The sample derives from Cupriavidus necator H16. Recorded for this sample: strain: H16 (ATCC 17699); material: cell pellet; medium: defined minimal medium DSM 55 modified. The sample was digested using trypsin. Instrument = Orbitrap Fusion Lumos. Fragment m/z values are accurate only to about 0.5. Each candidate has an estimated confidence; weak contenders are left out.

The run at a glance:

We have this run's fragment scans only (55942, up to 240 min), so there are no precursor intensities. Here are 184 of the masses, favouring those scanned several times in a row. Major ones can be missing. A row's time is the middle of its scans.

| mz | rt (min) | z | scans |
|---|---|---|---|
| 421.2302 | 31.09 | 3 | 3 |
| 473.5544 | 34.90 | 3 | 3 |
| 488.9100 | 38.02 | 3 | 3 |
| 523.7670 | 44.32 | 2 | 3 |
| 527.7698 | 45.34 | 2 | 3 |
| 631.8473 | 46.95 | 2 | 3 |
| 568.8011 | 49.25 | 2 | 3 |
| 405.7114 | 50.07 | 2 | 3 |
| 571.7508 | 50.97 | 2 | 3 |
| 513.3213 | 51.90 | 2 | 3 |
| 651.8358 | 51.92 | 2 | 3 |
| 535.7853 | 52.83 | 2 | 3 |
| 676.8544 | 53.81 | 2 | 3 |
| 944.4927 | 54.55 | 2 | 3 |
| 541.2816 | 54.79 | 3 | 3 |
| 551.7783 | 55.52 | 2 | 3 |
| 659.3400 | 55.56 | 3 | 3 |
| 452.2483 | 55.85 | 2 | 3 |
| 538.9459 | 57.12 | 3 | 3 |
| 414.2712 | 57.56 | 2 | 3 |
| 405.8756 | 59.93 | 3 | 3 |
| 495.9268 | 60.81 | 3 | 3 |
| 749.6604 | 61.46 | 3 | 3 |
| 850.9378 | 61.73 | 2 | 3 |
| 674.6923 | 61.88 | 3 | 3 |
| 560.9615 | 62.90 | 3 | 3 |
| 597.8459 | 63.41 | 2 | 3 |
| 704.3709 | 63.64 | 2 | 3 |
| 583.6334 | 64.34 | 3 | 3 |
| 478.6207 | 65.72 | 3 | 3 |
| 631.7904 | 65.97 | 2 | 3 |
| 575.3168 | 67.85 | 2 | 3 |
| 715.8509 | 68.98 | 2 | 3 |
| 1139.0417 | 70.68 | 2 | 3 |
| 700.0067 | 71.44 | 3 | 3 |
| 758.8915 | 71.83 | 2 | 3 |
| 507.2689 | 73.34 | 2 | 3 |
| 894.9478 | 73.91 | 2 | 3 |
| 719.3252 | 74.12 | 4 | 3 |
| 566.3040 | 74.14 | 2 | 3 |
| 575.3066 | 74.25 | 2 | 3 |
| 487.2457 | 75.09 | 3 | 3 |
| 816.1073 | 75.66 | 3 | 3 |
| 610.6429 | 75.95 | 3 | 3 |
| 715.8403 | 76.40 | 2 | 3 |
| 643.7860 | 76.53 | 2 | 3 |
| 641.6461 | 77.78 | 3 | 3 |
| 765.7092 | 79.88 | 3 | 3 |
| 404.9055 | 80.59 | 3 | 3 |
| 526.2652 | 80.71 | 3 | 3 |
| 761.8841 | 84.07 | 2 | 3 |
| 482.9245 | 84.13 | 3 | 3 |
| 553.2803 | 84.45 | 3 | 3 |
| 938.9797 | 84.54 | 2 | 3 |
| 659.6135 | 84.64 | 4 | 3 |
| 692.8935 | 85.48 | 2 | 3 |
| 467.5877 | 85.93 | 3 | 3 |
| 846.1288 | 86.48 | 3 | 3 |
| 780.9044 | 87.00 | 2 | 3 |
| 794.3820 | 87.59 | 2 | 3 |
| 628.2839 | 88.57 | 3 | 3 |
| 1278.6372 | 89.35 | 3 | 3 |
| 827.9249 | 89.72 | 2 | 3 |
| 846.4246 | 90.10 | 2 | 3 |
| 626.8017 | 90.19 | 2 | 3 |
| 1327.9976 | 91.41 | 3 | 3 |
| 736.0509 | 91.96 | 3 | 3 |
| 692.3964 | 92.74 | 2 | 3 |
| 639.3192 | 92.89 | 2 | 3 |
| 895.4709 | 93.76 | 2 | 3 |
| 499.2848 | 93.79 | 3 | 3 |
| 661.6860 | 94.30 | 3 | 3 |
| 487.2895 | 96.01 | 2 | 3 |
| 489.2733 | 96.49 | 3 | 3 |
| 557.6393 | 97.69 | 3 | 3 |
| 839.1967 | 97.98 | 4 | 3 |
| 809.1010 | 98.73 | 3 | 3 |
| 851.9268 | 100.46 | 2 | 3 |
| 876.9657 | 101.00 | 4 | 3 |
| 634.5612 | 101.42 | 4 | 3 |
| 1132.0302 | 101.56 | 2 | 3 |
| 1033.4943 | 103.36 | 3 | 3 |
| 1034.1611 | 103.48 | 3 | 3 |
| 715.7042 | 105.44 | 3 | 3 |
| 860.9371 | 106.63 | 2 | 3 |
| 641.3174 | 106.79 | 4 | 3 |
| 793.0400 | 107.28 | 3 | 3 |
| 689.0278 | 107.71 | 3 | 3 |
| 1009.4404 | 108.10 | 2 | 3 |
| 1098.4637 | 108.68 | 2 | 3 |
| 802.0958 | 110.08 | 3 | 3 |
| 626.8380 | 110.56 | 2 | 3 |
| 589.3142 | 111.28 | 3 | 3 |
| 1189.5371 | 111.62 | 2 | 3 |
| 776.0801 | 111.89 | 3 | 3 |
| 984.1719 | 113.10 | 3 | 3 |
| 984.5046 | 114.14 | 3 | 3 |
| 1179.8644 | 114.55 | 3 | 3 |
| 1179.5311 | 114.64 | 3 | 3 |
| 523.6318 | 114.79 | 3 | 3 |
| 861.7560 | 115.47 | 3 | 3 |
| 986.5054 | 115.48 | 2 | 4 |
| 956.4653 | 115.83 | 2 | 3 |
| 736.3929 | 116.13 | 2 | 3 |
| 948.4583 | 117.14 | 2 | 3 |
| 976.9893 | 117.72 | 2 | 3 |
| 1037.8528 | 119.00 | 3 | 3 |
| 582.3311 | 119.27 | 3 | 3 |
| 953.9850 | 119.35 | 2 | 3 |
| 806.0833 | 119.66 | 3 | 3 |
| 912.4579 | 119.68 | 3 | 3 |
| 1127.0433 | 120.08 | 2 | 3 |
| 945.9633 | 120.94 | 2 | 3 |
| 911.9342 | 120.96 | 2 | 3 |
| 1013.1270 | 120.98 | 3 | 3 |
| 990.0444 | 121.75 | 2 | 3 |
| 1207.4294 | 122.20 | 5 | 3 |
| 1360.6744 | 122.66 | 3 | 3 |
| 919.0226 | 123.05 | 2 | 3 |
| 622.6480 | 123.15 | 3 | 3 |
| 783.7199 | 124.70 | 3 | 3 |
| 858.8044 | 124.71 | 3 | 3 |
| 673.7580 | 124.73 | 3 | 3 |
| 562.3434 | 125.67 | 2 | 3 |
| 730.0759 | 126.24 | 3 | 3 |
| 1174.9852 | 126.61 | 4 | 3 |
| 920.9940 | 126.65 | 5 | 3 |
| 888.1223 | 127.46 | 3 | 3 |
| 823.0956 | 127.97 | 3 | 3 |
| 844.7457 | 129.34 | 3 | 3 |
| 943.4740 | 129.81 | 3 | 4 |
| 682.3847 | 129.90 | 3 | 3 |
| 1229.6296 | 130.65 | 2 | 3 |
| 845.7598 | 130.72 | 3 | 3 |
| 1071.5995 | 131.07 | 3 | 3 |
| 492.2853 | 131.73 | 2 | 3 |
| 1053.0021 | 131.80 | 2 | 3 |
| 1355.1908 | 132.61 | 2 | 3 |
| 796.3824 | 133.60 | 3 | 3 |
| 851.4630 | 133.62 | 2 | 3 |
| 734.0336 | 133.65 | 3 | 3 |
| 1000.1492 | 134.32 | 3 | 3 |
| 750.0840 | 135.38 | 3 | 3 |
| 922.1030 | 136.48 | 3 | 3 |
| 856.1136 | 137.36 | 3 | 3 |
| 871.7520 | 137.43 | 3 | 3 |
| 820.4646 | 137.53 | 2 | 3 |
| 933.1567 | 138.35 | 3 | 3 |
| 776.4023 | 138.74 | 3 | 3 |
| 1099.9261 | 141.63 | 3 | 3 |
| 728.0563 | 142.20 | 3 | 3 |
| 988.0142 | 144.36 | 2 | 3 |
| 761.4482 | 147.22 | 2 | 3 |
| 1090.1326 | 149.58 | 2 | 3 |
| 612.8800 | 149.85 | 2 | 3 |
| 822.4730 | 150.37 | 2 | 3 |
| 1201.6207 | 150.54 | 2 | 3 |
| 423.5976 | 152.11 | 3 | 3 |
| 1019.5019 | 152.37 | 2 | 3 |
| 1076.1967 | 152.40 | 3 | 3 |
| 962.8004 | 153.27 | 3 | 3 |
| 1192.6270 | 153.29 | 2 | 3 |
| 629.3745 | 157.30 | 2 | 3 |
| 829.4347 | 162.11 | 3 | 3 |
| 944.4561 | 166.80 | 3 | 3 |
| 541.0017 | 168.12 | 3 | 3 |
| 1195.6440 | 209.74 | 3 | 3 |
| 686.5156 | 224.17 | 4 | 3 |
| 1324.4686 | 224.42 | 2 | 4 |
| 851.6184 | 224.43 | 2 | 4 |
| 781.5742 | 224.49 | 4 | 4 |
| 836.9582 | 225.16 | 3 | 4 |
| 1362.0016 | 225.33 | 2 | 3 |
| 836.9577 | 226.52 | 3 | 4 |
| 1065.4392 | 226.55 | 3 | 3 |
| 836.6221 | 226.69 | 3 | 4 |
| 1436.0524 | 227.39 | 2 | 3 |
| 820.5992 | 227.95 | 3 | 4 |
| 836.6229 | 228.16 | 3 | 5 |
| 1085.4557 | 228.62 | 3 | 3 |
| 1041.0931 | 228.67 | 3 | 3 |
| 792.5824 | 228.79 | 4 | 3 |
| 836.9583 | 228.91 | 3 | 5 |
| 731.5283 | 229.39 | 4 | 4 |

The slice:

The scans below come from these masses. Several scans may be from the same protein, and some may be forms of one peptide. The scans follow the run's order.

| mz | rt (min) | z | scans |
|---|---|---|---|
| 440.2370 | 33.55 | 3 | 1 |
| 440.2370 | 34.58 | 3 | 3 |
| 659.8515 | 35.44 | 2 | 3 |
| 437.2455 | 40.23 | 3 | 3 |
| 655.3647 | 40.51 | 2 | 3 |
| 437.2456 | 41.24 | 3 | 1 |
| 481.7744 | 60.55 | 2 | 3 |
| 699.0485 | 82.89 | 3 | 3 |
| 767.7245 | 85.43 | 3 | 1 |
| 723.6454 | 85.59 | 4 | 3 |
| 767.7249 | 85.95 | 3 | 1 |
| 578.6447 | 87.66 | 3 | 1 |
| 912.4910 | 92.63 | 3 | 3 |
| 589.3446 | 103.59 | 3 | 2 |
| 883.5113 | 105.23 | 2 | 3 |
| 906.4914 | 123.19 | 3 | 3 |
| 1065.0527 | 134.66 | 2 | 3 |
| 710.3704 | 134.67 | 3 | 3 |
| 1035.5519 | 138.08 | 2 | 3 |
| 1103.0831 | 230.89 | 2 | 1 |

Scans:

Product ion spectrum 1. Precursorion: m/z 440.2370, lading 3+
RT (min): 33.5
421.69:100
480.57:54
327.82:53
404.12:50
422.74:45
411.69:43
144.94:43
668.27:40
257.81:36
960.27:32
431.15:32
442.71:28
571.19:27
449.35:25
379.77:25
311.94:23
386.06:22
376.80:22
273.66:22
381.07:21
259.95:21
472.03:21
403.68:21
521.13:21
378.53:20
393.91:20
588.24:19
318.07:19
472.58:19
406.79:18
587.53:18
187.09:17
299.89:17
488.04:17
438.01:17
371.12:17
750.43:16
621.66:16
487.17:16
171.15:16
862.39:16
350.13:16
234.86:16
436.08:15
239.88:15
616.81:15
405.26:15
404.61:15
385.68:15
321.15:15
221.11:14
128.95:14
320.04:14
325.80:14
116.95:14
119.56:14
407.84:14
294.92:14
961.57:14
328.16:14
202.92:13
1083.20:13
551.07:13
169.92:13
Match: SGDVVTIREQSK
Reliability: 90%
Close rivals: none in contention
Interpreted peaks:
y_6^2	381.07
y_7^2	431.15
y_8	960.27
y_8^2	480.57
y_10^2	588.24
b_2	144.94
b_3	259.95
y_1-H2O	128.95
b_7-H2O^2	327.82
a_2	116.95

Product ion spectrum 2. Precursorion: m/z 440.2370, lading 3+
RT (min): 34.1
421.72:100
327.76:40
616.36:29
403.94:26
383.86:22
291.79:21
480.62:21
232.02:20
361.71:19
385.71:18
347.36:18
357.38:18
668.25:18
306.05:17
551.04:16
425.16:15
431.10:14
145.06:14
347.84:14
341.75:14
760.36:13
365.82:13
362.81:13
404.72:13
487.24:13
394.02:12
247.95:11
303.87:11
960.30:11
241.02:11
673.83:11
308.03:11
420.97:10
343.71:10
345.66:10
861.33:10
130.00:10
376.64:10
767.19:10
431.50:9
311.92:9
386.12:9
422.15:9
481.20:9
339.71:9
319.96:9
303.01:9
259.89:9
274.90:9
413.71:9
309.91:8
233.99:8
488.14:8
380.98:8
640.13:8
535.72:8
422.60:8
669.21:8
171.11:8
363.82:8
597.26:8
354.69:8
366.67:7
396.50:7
The same precursor as scan 1. The peaks in common include that scan's b_2, b_3, y_6^2, y_7^2, y_8 and y_8^2.
Match: SGDVVTIREQSK
Reliability: 99%
Close rivals: none in contention
Interpreted peaks:
y_2	233.99
y_6	760.36
y_6^2	380.98
y_7	861.33
y_7^2	431.10
y_8	960.30
y_8^2	480.62
y_11^2	616.36
b_2	145.06
b_3	259.89
y_1-NH3	130.00
b_7-H2O^2	327.76
a_3	232.02

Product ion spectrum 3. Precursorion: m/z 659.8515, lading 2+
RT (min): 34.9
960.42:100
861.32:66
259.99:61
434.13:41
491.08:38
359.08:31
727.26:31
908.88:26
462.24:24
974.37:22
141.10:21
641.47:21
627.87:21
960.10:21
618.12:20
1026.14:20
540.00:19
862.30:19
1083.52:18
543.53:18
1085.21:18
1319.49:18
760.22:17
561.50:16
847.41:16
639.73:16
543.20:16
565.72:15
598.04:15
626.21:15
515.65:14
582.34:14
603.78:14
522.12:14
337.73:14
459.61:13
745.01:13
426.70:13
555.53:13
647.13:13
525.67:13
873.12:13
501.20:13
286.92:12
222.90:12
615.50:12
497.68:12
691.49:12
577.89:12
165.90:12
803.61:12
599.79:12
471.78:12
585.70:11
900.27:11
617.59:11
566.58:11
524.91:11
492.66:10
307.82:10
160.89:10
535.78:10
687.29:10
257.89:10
Same neutral mass as scan 2, at another charge. The peaks in common include that scan's b_3, y_6, y_7 and y_8.
Match: SGDVVTIREQSK
Reliability: 99%
Close rivals: none in contention
Interpreted peaks:
y_4	491.08
y_5	647.13
y_6	760.22
y_7	861.32
y_8	960.42
b_3	259.99
b_4	359.08
y_7 isotope	862.30

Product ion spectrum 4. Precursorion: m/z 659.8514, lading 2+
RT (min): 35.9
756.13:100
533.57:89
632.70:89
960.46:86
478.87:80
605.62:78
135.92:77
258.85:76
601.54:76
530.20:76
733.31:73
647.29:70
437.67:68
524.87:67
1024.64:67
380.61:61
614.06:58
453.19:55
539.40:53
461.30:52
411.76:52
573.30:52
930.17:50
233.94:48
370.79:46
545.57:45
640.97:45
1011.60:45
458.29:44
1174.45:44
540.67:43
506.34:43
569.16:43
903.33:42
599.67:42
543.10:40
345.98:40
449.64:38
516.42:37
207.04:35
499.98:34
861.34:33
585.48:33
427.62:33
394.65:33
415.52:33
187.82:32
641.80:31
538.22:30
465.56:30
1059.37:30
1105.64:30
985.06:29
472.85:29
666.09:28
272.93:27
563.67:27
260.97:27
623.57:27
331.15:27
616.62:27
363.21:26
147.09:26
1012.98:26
The same precursor as scan 3. The peaks in common include scan 3's y_5, y_7 and y_8.
Match: SGDVVTIREQSK
Reliability: 99%
Close rivals: none in contention
Interpreted peaks:
y_1	147.09
y_2	233.94
y_5	647.29
y_6^2	380.61
y_7	861.34
y_8	960.46
y_9	1059.37
y_9^2	530.20
y_10	1174.45
y_11^2	616.62
b_5	458.29
a_4	331.15

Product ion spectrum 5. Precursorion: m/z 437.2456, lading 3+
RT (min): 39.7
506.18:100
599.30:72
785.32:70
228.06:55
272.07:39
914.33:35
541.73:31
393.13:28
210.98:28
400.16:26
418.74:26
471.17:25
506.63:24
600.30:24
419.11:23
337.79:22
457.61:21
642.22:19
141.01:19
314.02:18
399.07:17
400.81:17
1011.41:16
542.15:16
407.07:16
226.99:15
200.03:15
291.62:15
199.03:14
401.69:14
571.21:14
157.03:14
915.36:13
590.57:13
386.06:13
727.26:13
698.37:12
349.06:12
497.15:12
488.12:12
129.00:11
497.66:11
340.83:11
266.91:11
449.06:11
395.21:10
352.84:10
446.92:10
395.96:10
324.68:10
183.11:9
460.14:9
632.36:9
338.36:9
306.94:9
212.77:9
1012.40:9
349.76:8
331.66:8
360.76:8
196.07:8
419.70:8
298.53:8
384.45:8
Match: LNAAVQAALADPR
Reliability: 95%
Close rivals: none in contention
Interpreted peaks:
y_2	272.07
y_5	571.21
y_6	642.22
y_9^2	471.17
y_10	1011.41
y_10^2	506.18
y_11^2	541.73
y_12^2	599.30
b_2	228.06
y_1-H2O	157.03
b_2-NH3	210.98
a_2	200.03
y_10 isotope	1012.40

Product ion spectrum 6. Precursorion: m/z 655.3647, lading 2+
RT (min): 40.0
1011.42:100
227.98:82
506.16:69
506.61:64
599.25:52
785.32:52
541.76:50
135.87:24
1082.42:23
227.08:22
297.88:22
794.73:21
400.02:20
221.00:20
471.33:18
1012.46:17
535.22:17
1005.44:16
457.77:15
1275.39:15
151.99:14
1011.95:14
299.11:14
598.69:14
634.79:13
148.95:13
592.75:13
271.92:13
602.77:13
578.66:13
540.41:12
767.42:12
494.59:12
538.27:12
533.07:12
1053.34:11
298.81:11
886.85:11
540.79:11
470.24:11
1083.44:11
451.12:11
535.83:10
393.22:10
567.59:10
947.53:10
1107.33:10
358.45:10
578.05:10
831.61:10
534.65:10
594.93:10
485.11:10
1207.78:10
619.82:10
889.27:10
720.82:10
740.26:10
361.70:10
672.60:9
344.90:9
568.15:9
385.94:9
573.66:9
Same neutral mass as scan 5, in a different charge state and at about the same time. The peaks in common include scan 5's b_2, y_2, y_10, y_10^2, y_11^2 and y_12^2.
Match: LNAAVQAALADPR
Reliability: 80%
Close rivals: none in contention
Interpreted peaks:
y_2	271.92
y_10	1011.42
y_10^2	506.16
y_11	1082.42
y_11^2	541.76
y_12^2	599.25
b_2	227.98
b_5-H2O	451.12
y_11 isotope	1083.44

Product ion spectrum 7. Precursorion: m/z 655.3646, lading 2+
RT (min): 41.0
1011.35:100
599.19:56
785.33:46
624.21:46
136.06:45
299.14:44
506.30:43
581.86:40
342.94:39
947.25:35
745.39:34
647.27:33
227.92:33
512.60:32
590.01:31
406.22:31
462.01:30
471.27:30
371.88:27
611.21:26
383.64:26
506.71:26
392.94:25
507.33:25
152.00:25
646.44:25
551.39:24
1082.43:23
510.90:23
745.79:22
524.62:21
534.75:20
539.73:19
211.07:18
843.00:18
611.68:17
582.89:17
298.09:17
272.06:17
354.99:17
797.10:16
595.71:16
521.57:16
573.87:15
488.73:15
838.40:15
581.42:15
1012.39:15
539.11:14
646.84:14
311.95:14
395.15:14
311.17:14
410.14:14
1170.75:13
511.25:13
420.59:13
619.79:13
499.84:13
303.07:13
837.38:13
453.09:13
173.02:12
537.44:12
Same neutral mass as scan 5, in a different charge state. The peaks in common include that scan's b_2, y_2, y_10, y_10^2 and y_12^2.
Match: LNAAVQAALADPR
Reliability: 80%
Close rivals: none in contention
Interpreted peaks:
y_2	272.06
y_10	1011.35
y_10^2	506.30
y_11	1082.43
y_12^2	599.19
b_2	227.92
b_3	299.14
b_2-NH3	211.07
prec-H2O^2	646.44
prec-NH3^2	647.27
y_10 isotope	1012.39

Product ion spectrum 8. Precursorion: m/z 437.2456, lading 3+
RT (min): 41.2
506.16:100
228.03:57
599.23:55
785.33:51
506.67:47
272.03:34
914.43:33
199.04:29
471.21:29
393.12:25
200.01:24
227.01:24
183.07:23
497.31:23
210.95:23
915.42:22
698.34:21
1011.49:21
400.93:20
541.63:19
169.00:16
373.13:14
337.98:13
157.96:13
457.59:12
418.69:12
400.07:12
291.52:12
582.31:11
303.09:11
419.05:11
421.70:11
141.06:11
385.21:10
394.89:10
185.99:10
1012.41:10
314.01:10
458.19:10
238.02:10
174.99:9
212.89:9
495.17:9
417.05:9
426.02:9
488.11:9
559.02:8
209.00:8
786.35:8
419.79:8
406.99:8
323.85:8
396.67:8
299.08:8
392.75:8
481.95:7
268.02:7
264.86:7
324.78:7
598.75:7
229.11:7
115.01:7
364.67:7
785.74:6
Same precursor as scan 5, but 2 min later. Shared peaks include scan 5's b_2, y_2, y_9^2, y_10, y_10^2, y_11^2 and y_12^2.
Match: LNAAVQAALADPR
Reliability: 98%
Close rivals: none in contention
Interpreted peaks:
y_1	174.99
y_2	272.03
y_4	458.19
y_8^2	421.70
y_9^2	471.21
y_10	1011.49
y_10^2	506.16
y_11^2	541.63
y_12^2	599.23
b_2	228.03
y_1-NH3	157.96
b_2-NH3	210.95
y_10 isotope	1012.41

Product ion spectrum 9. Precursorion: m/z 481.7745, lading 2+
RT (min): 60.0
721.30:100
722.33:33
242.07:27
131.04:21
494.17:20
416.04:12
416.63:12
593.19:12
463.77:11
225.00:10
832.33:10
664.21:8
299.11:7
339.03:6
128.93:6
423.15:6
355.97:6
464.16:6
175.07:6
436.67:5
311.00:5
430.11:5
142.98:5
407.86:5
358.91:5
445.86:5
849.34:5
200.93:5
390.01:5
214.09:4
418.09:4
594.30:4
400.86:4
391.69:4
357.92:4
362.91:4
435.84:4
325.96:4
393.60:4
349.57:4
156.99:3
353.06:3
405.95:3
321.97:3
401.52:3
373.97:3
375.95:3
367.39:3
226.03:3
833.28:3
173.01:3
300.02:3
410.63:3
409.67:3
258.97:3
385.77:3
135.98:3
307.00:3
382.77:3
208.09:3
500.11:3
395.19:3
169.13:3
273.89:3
Match: LQGAVATFR
Reliability: 99%
Close rivals: none in contention
Interpreted peaks:
y_1	175.07
y_3	423.15
y_4	494.17
y_5	593.19
y_6	664.21
y_7	721.30
y_8	849.34
b_2	242.07
b_3	299.11
y_1-H2O	156.99
y_8-NH3	832.33
b_2-NH3	225.00
b_4-NH3	353.06
a_2	214.09
y_8-H2O^2 or y_8-NH3^2	416.63
y_5 isotope	594.30
y_7 isotope	722.33
y_8-NH3 isotope	833.28

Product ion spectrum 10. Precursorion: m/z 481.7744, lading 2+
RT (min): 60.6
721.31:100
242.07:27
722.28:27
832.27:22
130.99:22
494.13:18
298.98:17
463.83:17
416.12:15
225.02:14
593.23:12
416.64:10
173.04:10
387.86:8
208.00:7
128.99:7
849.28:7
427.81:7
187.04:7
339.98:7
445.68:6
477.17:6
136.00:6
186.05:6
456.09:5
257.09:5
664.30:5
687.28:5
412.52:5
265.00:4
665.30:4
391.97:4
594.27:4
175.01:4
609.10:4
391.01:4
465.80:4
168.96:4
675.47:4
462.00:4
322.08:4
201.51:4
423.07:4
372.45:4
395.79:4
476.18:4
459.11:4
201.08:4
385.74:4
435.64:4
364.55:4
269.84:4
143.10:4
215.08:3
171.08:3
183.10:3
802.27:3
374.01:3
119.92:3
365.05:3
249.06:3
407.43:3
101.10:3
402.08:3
The same precursor as scan 9. The peaks in common include scan 9's b_3, y_1, y_3, y_4, y_5, y_6, y_7 and y_8.
Match: LQGAVATFR
Reliability: 99%
Close rivals: none in contention
Interpreted peaks:
y_1	175.01
y_2	322.08
y_3	423.07
y_4	494.13
y_5	593.23
y_6	664.30
y_7	721.31
y_8	849.28
b_2	242.07
b_3	298.98
y_4-H2O	476.18
y_4-NH3	477.17
y_8-NH3	832.27
y_8-H2O^2	416.12
b_2-NH3	225.02
Imm-F	119.92
y_5 isotope	594.27
y_7 isotope	722.28

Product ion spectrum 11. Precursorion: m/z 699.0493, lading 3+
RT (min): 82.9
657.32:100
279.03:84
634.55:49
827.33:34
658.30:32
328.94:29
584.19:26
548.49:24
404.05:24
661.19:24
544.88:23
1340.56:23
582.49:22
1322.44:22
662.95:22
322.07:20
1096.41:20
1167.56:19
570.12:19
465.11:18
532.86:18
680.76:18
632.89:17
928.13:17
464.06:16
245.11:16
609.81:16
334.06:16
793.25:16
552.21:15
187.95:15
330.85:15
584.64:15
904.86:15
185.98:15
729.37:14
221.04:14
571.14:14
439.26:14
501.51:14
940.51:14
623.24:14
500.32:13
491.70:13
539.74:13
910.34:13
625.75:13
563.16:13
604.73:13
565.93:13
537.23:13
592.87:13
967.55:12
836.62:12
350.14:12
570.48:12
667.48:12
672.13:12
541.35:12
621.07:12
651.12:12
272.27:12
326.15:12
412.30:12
Match: not identified

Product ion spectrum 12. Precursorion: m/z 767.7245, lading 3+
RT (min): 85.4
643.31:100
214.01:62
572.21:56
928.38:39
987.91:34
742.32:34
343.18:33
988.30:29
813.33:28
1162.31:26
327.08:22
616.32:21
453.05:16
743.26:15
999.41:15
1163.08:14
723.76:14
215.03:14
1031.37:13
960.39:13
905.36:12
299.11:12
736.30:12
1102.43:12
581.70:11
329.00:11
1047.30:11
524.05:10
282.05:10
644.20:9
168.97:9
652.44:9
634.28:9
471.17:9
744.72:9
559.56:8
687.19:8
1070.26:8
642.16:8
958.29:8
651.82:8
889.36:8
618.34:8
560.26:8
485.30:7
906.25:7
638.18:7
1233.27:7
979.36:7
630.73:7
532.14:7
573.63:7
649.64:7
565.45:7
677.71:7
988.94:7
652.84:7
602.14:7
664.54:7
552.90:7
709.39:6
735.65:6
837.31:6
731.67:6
Match: AAALPAADHAAAAEAADAVATQPAR
Reliability: 99%
Close rivals: none in contention
Interpreted peaks:
y_3	343.18
y_4	471.17
y_5	572.21
y_6	643.31
y_7	742.32
y_8	813.33
y_9	928.38
y_10	999.41
y_21^2	987.91
b_3	214.01
b_4	327.08
b_10	889.36
b_11	960.39
b_12	1031.37
b_13	1102.43
b_14^2	616.32
b_15^2	651.82
b_16^2	687.19
b_17^2	744.72
a_4	299.11
y_6 isotope	644.20
y_7 isotope	743.26

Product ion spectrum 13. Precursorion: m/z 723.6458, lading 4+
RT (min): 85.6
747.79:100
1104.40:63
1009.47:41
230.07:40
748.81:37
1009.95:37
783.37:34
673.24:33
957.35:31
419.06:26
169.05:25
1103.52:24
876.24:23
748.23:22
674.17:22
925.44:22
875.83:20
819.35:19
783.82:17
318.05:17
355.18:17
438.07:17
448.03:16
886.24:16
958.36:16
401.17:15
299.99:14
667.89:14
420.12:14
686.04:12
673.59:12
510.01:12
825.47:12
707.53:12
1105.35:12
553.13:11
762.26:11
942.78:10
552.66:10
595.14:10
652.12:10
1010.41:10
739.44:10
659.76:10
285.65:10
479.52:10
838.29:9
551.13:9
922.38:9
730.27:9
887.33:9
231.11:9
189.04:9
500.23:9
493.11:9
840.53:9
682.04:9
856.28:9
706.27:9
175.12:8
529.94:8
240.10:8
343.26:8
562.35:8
Match: STETPAVSTPAVNAAPVSLVKPSTGPTRR
Reliability: 99%
Close rivals: none in contention
Interpreted peaks:
y_1	175.12
y_15^2	783.37
y_17^2	876.24
y_18^2	925.44
y_20^2	1009.47
y_20^3	673.59
b_2	189.04
b_3	318.05
b_4	419.06
b_4-H2O	401.17
b_16^2 or y_14^2	747.79
y_16^2 or y_25-H2O^3	819.35
y_22^2 or b_23^2	1103.52

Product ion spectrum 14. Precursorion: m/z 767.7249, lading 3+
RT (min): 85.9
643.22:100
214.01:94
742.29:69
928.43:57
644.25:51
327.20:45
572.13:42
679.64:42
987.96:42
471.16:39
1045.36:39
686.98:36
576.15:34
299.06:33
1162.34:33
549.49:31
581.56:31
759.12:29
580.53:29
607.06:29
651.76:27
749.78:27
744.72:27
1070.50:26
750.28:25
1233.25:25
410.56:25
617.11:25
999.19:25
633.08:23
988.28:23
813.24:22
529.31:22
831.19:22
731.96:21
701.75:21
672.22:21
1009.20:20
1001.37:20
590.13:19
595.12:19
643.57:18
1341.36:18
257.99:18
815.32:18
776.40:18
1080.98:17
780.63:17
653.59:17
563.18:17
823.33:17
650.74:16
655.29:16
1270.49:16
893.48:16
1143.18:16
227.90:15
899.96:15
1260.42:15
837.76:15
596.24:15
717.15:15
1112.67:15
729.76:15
The same precursor as scan 12. Shared peaks include scan 12's b_17^2, y_4, y_5, y_6, y_7, y_8, y_9 and y_21^2.
Match: AAALPAADHAAAAEAADAVATQPAR
Reliability: 99%
Close rivals: none in contention
Interpreted peaks:
y_4	471.16
y_5	572.13
y_6	643.22
y_7	742.29
y_8	813.24
y_9	928.43
y_11	1070.50
y_13	1270.49
y_21^2	987.96
b_3	214.01
b_4	327.20
b_15^2	651.76
b_16^2	686.98
b_17^2	744.72
b_18^2	780.63

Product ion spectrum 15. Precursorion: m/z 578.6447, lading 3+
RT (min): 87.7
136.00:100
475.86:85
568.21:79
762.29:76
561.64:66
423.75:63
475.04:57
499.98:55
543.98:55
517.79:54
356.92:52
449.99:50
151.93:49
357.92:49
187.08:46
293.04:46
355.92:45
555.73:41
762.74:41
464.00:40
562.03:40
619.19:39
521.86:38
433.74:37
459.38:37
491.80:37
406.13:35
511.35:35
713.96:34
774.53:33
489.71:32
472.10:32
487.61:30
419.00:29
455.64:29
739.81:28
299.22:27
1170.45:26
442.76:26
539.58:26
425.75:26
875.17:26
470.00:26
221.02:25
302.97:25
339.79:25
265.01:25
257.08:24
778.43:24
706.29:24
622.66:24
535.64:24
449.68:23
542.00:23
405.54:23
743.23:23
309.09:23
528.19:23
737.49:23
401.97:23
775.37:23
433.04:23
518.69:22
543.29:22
Match: not identified

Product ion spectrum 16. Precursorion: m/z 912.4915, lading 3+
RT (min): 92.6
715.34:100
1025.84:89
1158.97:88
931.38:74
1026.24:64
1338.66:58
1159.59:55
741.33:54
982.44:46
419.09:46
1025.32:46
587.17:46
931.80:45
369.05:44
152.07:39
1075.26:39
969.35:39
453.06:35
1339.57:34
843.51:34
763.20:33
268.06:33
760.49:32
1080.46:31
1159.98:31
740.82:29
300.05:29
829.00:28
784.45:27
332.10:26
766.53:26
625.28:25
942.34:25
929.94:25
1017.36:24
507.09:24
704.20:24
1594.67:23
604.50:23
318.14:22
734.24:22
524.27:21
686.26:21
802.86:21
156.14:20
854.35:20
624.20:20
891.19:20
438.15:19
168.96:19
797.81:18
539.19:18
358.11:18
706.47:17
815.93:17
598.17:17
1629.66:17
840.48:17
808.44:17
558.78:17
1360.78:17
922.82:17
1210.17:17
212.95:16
Compared with scan 13, the neutral mass is about 156.10 Da lighter. The peaks in common include scan 13's b_3 and b_4. Moved by the same mass, divided by the ion's charge: that scan's y_20^2 to 931.38 (y_19^2 here).
Match: STETPAVSTPAVNAAPVSLVKPSTGPTR
Reliability: 90%
Close rivals: none in contention
Interpreted peaks:
y_7	715.34
y_7^2	358.11
y_8	843.51
y_9	942.34
y_13	1338.66
y_15^2	741.33
y_19^2	931.38
y_20^2	982.44
y_21^2	1025.84
y_22^2	1075.26
y_24^2	1158.97
y_25^2	1210.17
b_3	318.14
b_4	419.09
b_6	587.17
b_7	686.26
b_3-H2O	300.05
y_16^2 or b_17^2	797.81
y_13 isotope	1339.57

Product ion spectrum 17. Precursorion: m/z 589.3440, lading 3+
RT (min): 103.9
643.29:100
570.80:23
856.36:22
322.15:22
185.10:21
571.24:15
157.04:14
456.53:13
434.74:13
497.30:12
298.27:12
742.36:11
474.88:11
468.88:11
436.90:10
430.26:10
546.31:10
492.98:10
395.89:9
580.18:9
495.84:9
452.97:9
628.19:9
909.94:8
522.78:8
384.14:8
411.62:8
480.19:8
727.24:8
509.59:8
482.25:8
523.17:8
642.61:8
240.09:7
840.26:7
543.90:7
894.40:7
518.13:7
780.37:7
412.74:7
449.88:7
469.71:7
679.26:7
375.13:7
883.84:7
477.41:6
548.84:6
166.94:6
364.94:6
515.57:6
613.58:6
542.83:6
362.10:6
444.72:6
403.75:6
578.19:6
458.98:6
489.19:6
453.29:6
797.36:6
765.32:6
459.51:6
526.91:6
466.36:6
Match: AILVNGQTLNVPSAQIK
Reliability: 99%
Close rivals: none in contention
Interpreted peaks:
y_5	546.31
y_6	643.29
y_6^2	322.15
y_7	742.36
y_8	856.36
y_12^2	628.19
b_2	185.10
b_3	298.27
b_8	797.36
b_8-NH3	780.37
a_2	157.04

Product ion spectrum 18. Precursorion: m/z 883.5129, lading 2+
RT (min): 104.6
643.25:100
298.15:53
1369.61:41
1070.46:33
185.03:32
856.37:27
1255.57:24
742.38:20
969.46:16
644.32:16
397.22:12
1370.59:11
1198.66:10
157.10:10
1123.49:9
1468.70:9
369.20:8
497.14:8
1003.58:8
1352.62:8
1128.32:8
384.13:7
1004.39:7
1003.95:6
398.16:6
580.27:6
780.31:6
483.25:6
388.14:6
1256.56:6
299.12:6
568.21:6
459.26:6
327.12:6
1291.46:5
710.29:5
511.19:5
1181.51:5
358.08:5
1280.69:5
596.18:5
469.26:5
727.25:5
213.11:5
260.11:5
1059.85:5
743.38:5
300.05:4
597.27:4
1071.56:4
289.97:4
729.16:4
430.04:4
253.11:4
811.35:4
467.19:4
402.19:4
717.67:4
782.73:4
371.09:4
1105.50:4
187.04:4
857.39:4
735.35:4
Same neutral mass as scan 17, at another charge. The peaks in common include scan 17's b_2, b_3, y_6, y_7 and y_8.
Match: AILVNGQTLNVPSAQIK
Reliability: 99%
Close rivals: none in contention
Interpreted peaks:
y_2	260.11
y_3	388.14
y_4	459.26
y_6	643.25
y_7	742.38
y_8	856.37
y_9	969.46
y_10	1070.46
y_11	1198.66
y_12	1255.57
y_13	1369.61
y_14	1468.70
b_2	185.03
b_3	298.15
b_4	397.22
b_5	511.19
b_6	568.21
b_11	1123.49
y_3-NH3	371.09
y_11-NH3	1181.51
y_13-NH3	1352.62
b_8-NH3	780.31
b_11-H2O	1105.50
a_2	157.10
a_4	369.20
a_5	483.25
y_6 isotope	644.32
y_7 isotope	743.38
y_8 isotope	857.39
y_10 isotope	1071.56
y_12 isotope	1256.56
y_13 isotope	1370.59

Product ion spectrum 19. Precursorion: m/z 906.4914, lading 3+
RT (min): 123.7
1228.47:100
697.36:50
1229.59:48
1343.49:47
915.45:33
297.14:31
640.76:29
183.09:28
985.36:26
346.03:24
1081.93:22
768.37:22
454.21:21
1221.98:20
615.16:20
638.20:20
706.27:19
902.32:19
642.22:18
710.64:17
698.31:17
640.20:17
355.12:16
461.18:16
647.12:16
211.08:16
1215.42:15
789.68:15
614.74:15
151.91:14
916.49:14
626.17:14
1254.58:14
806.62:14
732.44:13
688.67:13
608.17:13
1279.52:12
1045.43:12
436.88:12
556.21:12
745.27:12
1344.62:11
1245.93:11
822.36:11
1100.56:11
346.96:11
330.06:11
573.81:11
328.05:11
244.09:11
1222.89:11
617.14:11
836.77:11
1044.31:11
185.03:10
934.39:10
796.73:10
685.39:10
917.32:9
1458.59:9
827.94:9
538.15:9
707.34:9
Match: PLPTM[Oxidation]PAKPAQLLDPSEFAPVSAVPK
Reliability: 90%
Close rivals: none in contention
Interpreted peaks:
y_2	244.09
y_7	697.36
y_8	768.37
y_9	915.45
y_12	1228.47
y_12^2	614.74
y_13	1343.49
y_24^2	1254.58
b_2	211.08
b_5	556.21
b_14^2	745.27
b_5-H2O	538.15
b_7-H2O	706.27
a_2	183.09
y_7 isotope	698.31
b_7-H2O isotope	707.34
y_9 isotope	916.49
y_12 isotope	1229.59
y_13 isotope	1344.62

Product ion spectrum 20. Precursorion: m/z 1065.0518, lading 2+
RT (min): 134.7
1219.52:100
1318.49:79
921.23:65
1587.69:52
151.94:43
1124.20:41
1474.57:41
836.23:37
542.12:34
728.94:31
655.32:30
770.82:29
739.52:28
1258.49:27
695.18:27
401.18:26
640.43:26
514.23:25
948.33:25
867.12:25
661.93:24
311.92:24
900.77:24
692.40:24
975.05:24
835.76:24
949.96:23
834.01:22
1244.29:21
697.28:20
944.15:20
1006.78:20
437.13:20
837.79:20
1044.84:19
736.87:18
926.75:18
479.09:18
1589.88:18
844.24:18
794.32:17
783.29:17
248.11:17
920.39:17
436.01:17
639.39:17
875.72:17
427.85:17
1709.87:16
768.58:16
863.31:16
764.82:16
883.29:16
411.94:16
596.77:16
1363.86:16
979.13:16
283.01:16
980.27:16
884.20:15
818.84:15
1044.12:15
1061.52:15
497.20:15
Match: ADNQILGVVSALQQQYPER
Reliability: 90%
Close rivals: none in contention
Interpreted peaks:
y_3	401.18
y_5	692.40
y_7	948.33
y_8	1061.52
y_10	1219.52
y_11	1318.49
y_13	1474.57
y_14	1587.69
b_5	542.12
b_6	655.32
y_13-H2O^2	728.94
b_3-H2O	283.01
b_4-NH3	411.94
b_7-NH3	695.18
a_5	514.23
a_8	783.29
b_8-NH3 or y_14^2	794.32

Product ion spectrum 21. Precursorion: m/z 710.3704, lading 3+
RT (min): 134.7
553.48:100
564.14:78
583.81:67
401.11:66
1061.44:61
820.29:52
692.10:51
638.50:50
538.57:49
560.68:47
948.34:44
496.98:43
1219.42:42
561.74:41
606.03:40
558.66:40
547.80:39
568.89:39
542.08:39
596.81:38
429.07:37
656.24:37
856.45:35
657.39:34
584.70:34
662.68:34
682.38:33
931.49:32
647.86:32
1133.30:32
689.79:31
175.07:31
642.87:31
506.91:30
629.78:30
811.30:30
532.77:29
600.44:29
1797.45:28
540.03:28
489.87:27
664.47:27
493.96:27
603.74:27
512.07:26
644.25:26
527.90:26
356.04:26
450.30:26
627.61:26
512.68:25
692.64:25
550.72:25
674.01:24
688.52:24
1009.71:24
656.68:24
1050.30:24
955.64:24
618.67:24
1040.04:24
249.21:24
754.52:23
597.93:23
The same neutral mass as scan 20, at another charge and at about the same time. Recurring here: that scan's b_5, y_3, y_5, y_7, y_8 and y_10.
Match: ADNQILGVVSALQQQYPER
Reliability: 99%
Close rivals: none in contention
Interpreted peaks:
y_1	175.07
y_3	401.11
y_4	564.14
y_5	692.10
y_6	820.29
y_7	948.34
y_8	1061.44
y_10	1219.42
b_4	429.07
b_5	542.08
b_8	811.30

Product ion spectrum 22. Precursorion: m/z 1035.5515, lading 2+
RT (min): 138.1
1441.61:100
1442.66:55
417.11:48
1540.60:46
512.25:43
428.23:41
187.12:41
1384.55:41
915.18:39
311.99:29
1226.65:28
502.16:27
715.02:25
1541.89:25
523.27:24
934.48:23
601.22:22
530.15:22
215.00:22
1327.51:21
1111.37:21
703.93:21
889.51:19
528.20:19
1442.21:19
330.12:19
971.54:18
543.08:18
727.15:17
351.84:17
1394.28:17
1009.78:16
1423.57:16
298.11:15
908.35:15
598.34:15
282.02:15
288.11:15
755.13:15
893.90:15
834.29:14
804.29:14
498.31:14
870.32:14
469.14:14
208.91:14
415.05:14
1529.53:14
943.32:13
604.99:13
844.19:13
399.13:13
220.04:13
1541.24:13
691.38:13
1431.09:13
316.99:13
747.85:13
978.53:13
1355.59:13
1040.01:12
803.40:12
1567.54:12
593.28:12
Match: TLDSLVGGTDGVLDEGLPLAK
Reliability: 99%
Close rivals: none in contention
Interpreted peaks:
y_4	428.23
y_6	598.34
y_7	727.15
y_11	1111.37
y_12	1226.65
y_13	1327.51
y_14	1384.55
y_15	1441.61
y_16	1540.60
b_2	215.00
b_3	330.12
b_4	417.11
b_5	530.15
b_9	844.19
b_16	1529.53
y_5-H2O	523.27
y_15-H2O	1423.57
b_3-H2O	311.99
b_4-H2O	399.13
b_5-H2O	512.25
a_2	187.12
a_5	502.16
a_6	601.22

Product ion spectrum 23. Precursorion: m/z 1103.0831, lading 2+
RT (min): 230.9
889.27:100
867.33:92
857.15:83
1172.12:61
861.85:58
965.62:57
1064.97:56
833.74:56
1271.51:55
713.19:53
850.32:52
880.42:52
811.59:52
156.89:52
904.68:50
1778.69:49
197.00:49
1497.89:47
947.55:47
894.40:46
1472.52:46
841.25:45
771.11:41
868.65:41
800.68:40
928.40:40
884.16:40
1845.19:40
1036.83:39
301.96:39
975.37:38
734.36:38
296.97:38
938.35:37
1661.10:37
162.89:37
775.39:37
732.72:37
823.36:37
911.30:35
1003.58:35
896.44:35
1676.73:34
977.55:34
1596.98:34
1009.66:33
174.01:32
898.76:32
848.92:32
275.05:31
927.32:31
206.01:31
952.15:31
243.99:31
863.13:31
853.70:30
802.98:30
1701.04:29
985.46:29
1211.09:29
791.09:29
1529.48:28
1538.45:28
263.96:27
Match: DVGDALFGLKALAGGSGMALDVK
Reliability: 45%
Close rivals: none in contention
Interpreted peaks:
b_8	775.39
b_13	1271.51
b_17	1529.48
b_2-H2O	197.00
a_3	243.99

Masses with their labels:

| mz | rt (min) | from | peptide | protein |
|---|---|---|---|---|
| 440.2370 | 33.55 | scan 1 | SGDVVTIREQSK | rpsD |
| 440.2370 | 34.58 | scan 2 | SGDVVTIREQSK | rpsD |
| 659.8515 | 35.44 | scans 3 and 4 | SGDVVTIREQSK | rpsD |
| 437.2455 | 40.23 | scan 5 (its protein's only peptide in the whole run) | LNAAVQAALADPR | Tripartite tricarboxylate transporter substrate binding protein (A0A367PCN2) (rests on one peptide) |
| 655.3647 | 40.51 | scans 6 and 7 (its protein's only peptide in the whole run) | LNAAVQAALADPR (uncertain) | Tripartite tricarboxylate transporter substrate binding protein (A0A367PCN2), if the peptide is right (rests on one peptide) |
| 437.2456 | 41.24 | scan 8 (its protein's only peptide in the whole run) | LNAAVQAALADPR | Tripartite tricarboxylate transporter substrate binding protein (A0A367PCN2) (rests on one peptide) |
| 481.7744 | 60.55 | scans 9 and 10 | LQGAVATFR | Methyl-accepting chemotaxis protein (Q0K4P0) |
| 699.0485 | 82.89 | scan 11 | unassigned | - |
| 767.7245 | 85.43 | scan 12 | AAALPAADHAAAAEAADAVATQPAR | Methyl-accepting chemotaxis protein (Q0K4P0) |
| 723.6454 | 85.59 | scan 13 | STETPAVSTPAVNAAPVSLVKPSTGPTRR | PhoH family protein (Q0K9F4) |
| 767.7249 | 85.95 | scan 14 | AAALPAADHAAAAEAADAVATQPAR | Methyl-accepting chemotaxis protein (Q0K4P0) |
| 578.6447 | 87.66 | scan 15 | unassigned | - |
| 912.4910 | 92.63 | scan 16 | STETPAVSTPAVNAAPVSLVKPSTGPTR | PhoH family protein (Q0K9F4) |
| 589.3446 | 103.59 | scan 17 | AILVNGQTLNVPSAQIK | rpsD |
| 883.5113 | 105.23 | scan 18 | AILVNGQTLNVPSAQIK | rpsD |
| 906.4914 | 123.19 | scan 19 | PLPTM[Oxidation]PAKPAQLLDPSEFAPVSAVPK | PhoH family protein (Q0K9F4) |
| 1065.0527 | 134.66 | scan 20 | ADNQILGVVSALQQQYPER | PhoH family protein (Q0K9F4) |
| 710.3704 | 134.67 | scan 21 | ADNQILGVVSALQQQYPER | PhoH family protein (Q0K9F4) |
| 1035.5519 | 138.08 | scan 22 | TLDSLVGGTDGVLDEGLPLAK | PhoH family protein (Q0K9F4) |
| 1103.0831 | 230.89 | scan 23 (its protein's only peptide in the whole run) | DVGDALFGLKALAGGSGMALDVK (only a guess) | Uncharacterized protein (A0A1U9UXW9), if the peptide is right (rests on one peptide) |

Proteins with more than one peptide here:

- Scans 1, 2, 3, 4, 17 and 18: 2 peptides of Small ribosomal subunit protein uS4 (rpsD, Q0K644). These scans cover residues 123-151 of its 207 residues.
- Scans 9, 10, 12 and 14: 2 peptides of Methyl-accepting chemotaxis protein (H16_B0233, Q0K4P0). These scans cover residues 513-521 and 573-597 of its 619 residues.
- Scans 13, 16, 19, 20, 21 and 22: 5 peptides of PhoH family protein (H16_A2270, Q0K9F4). These scans cover residues 2-27, 69-97, 160-180 and 210-228 of its 567 residues.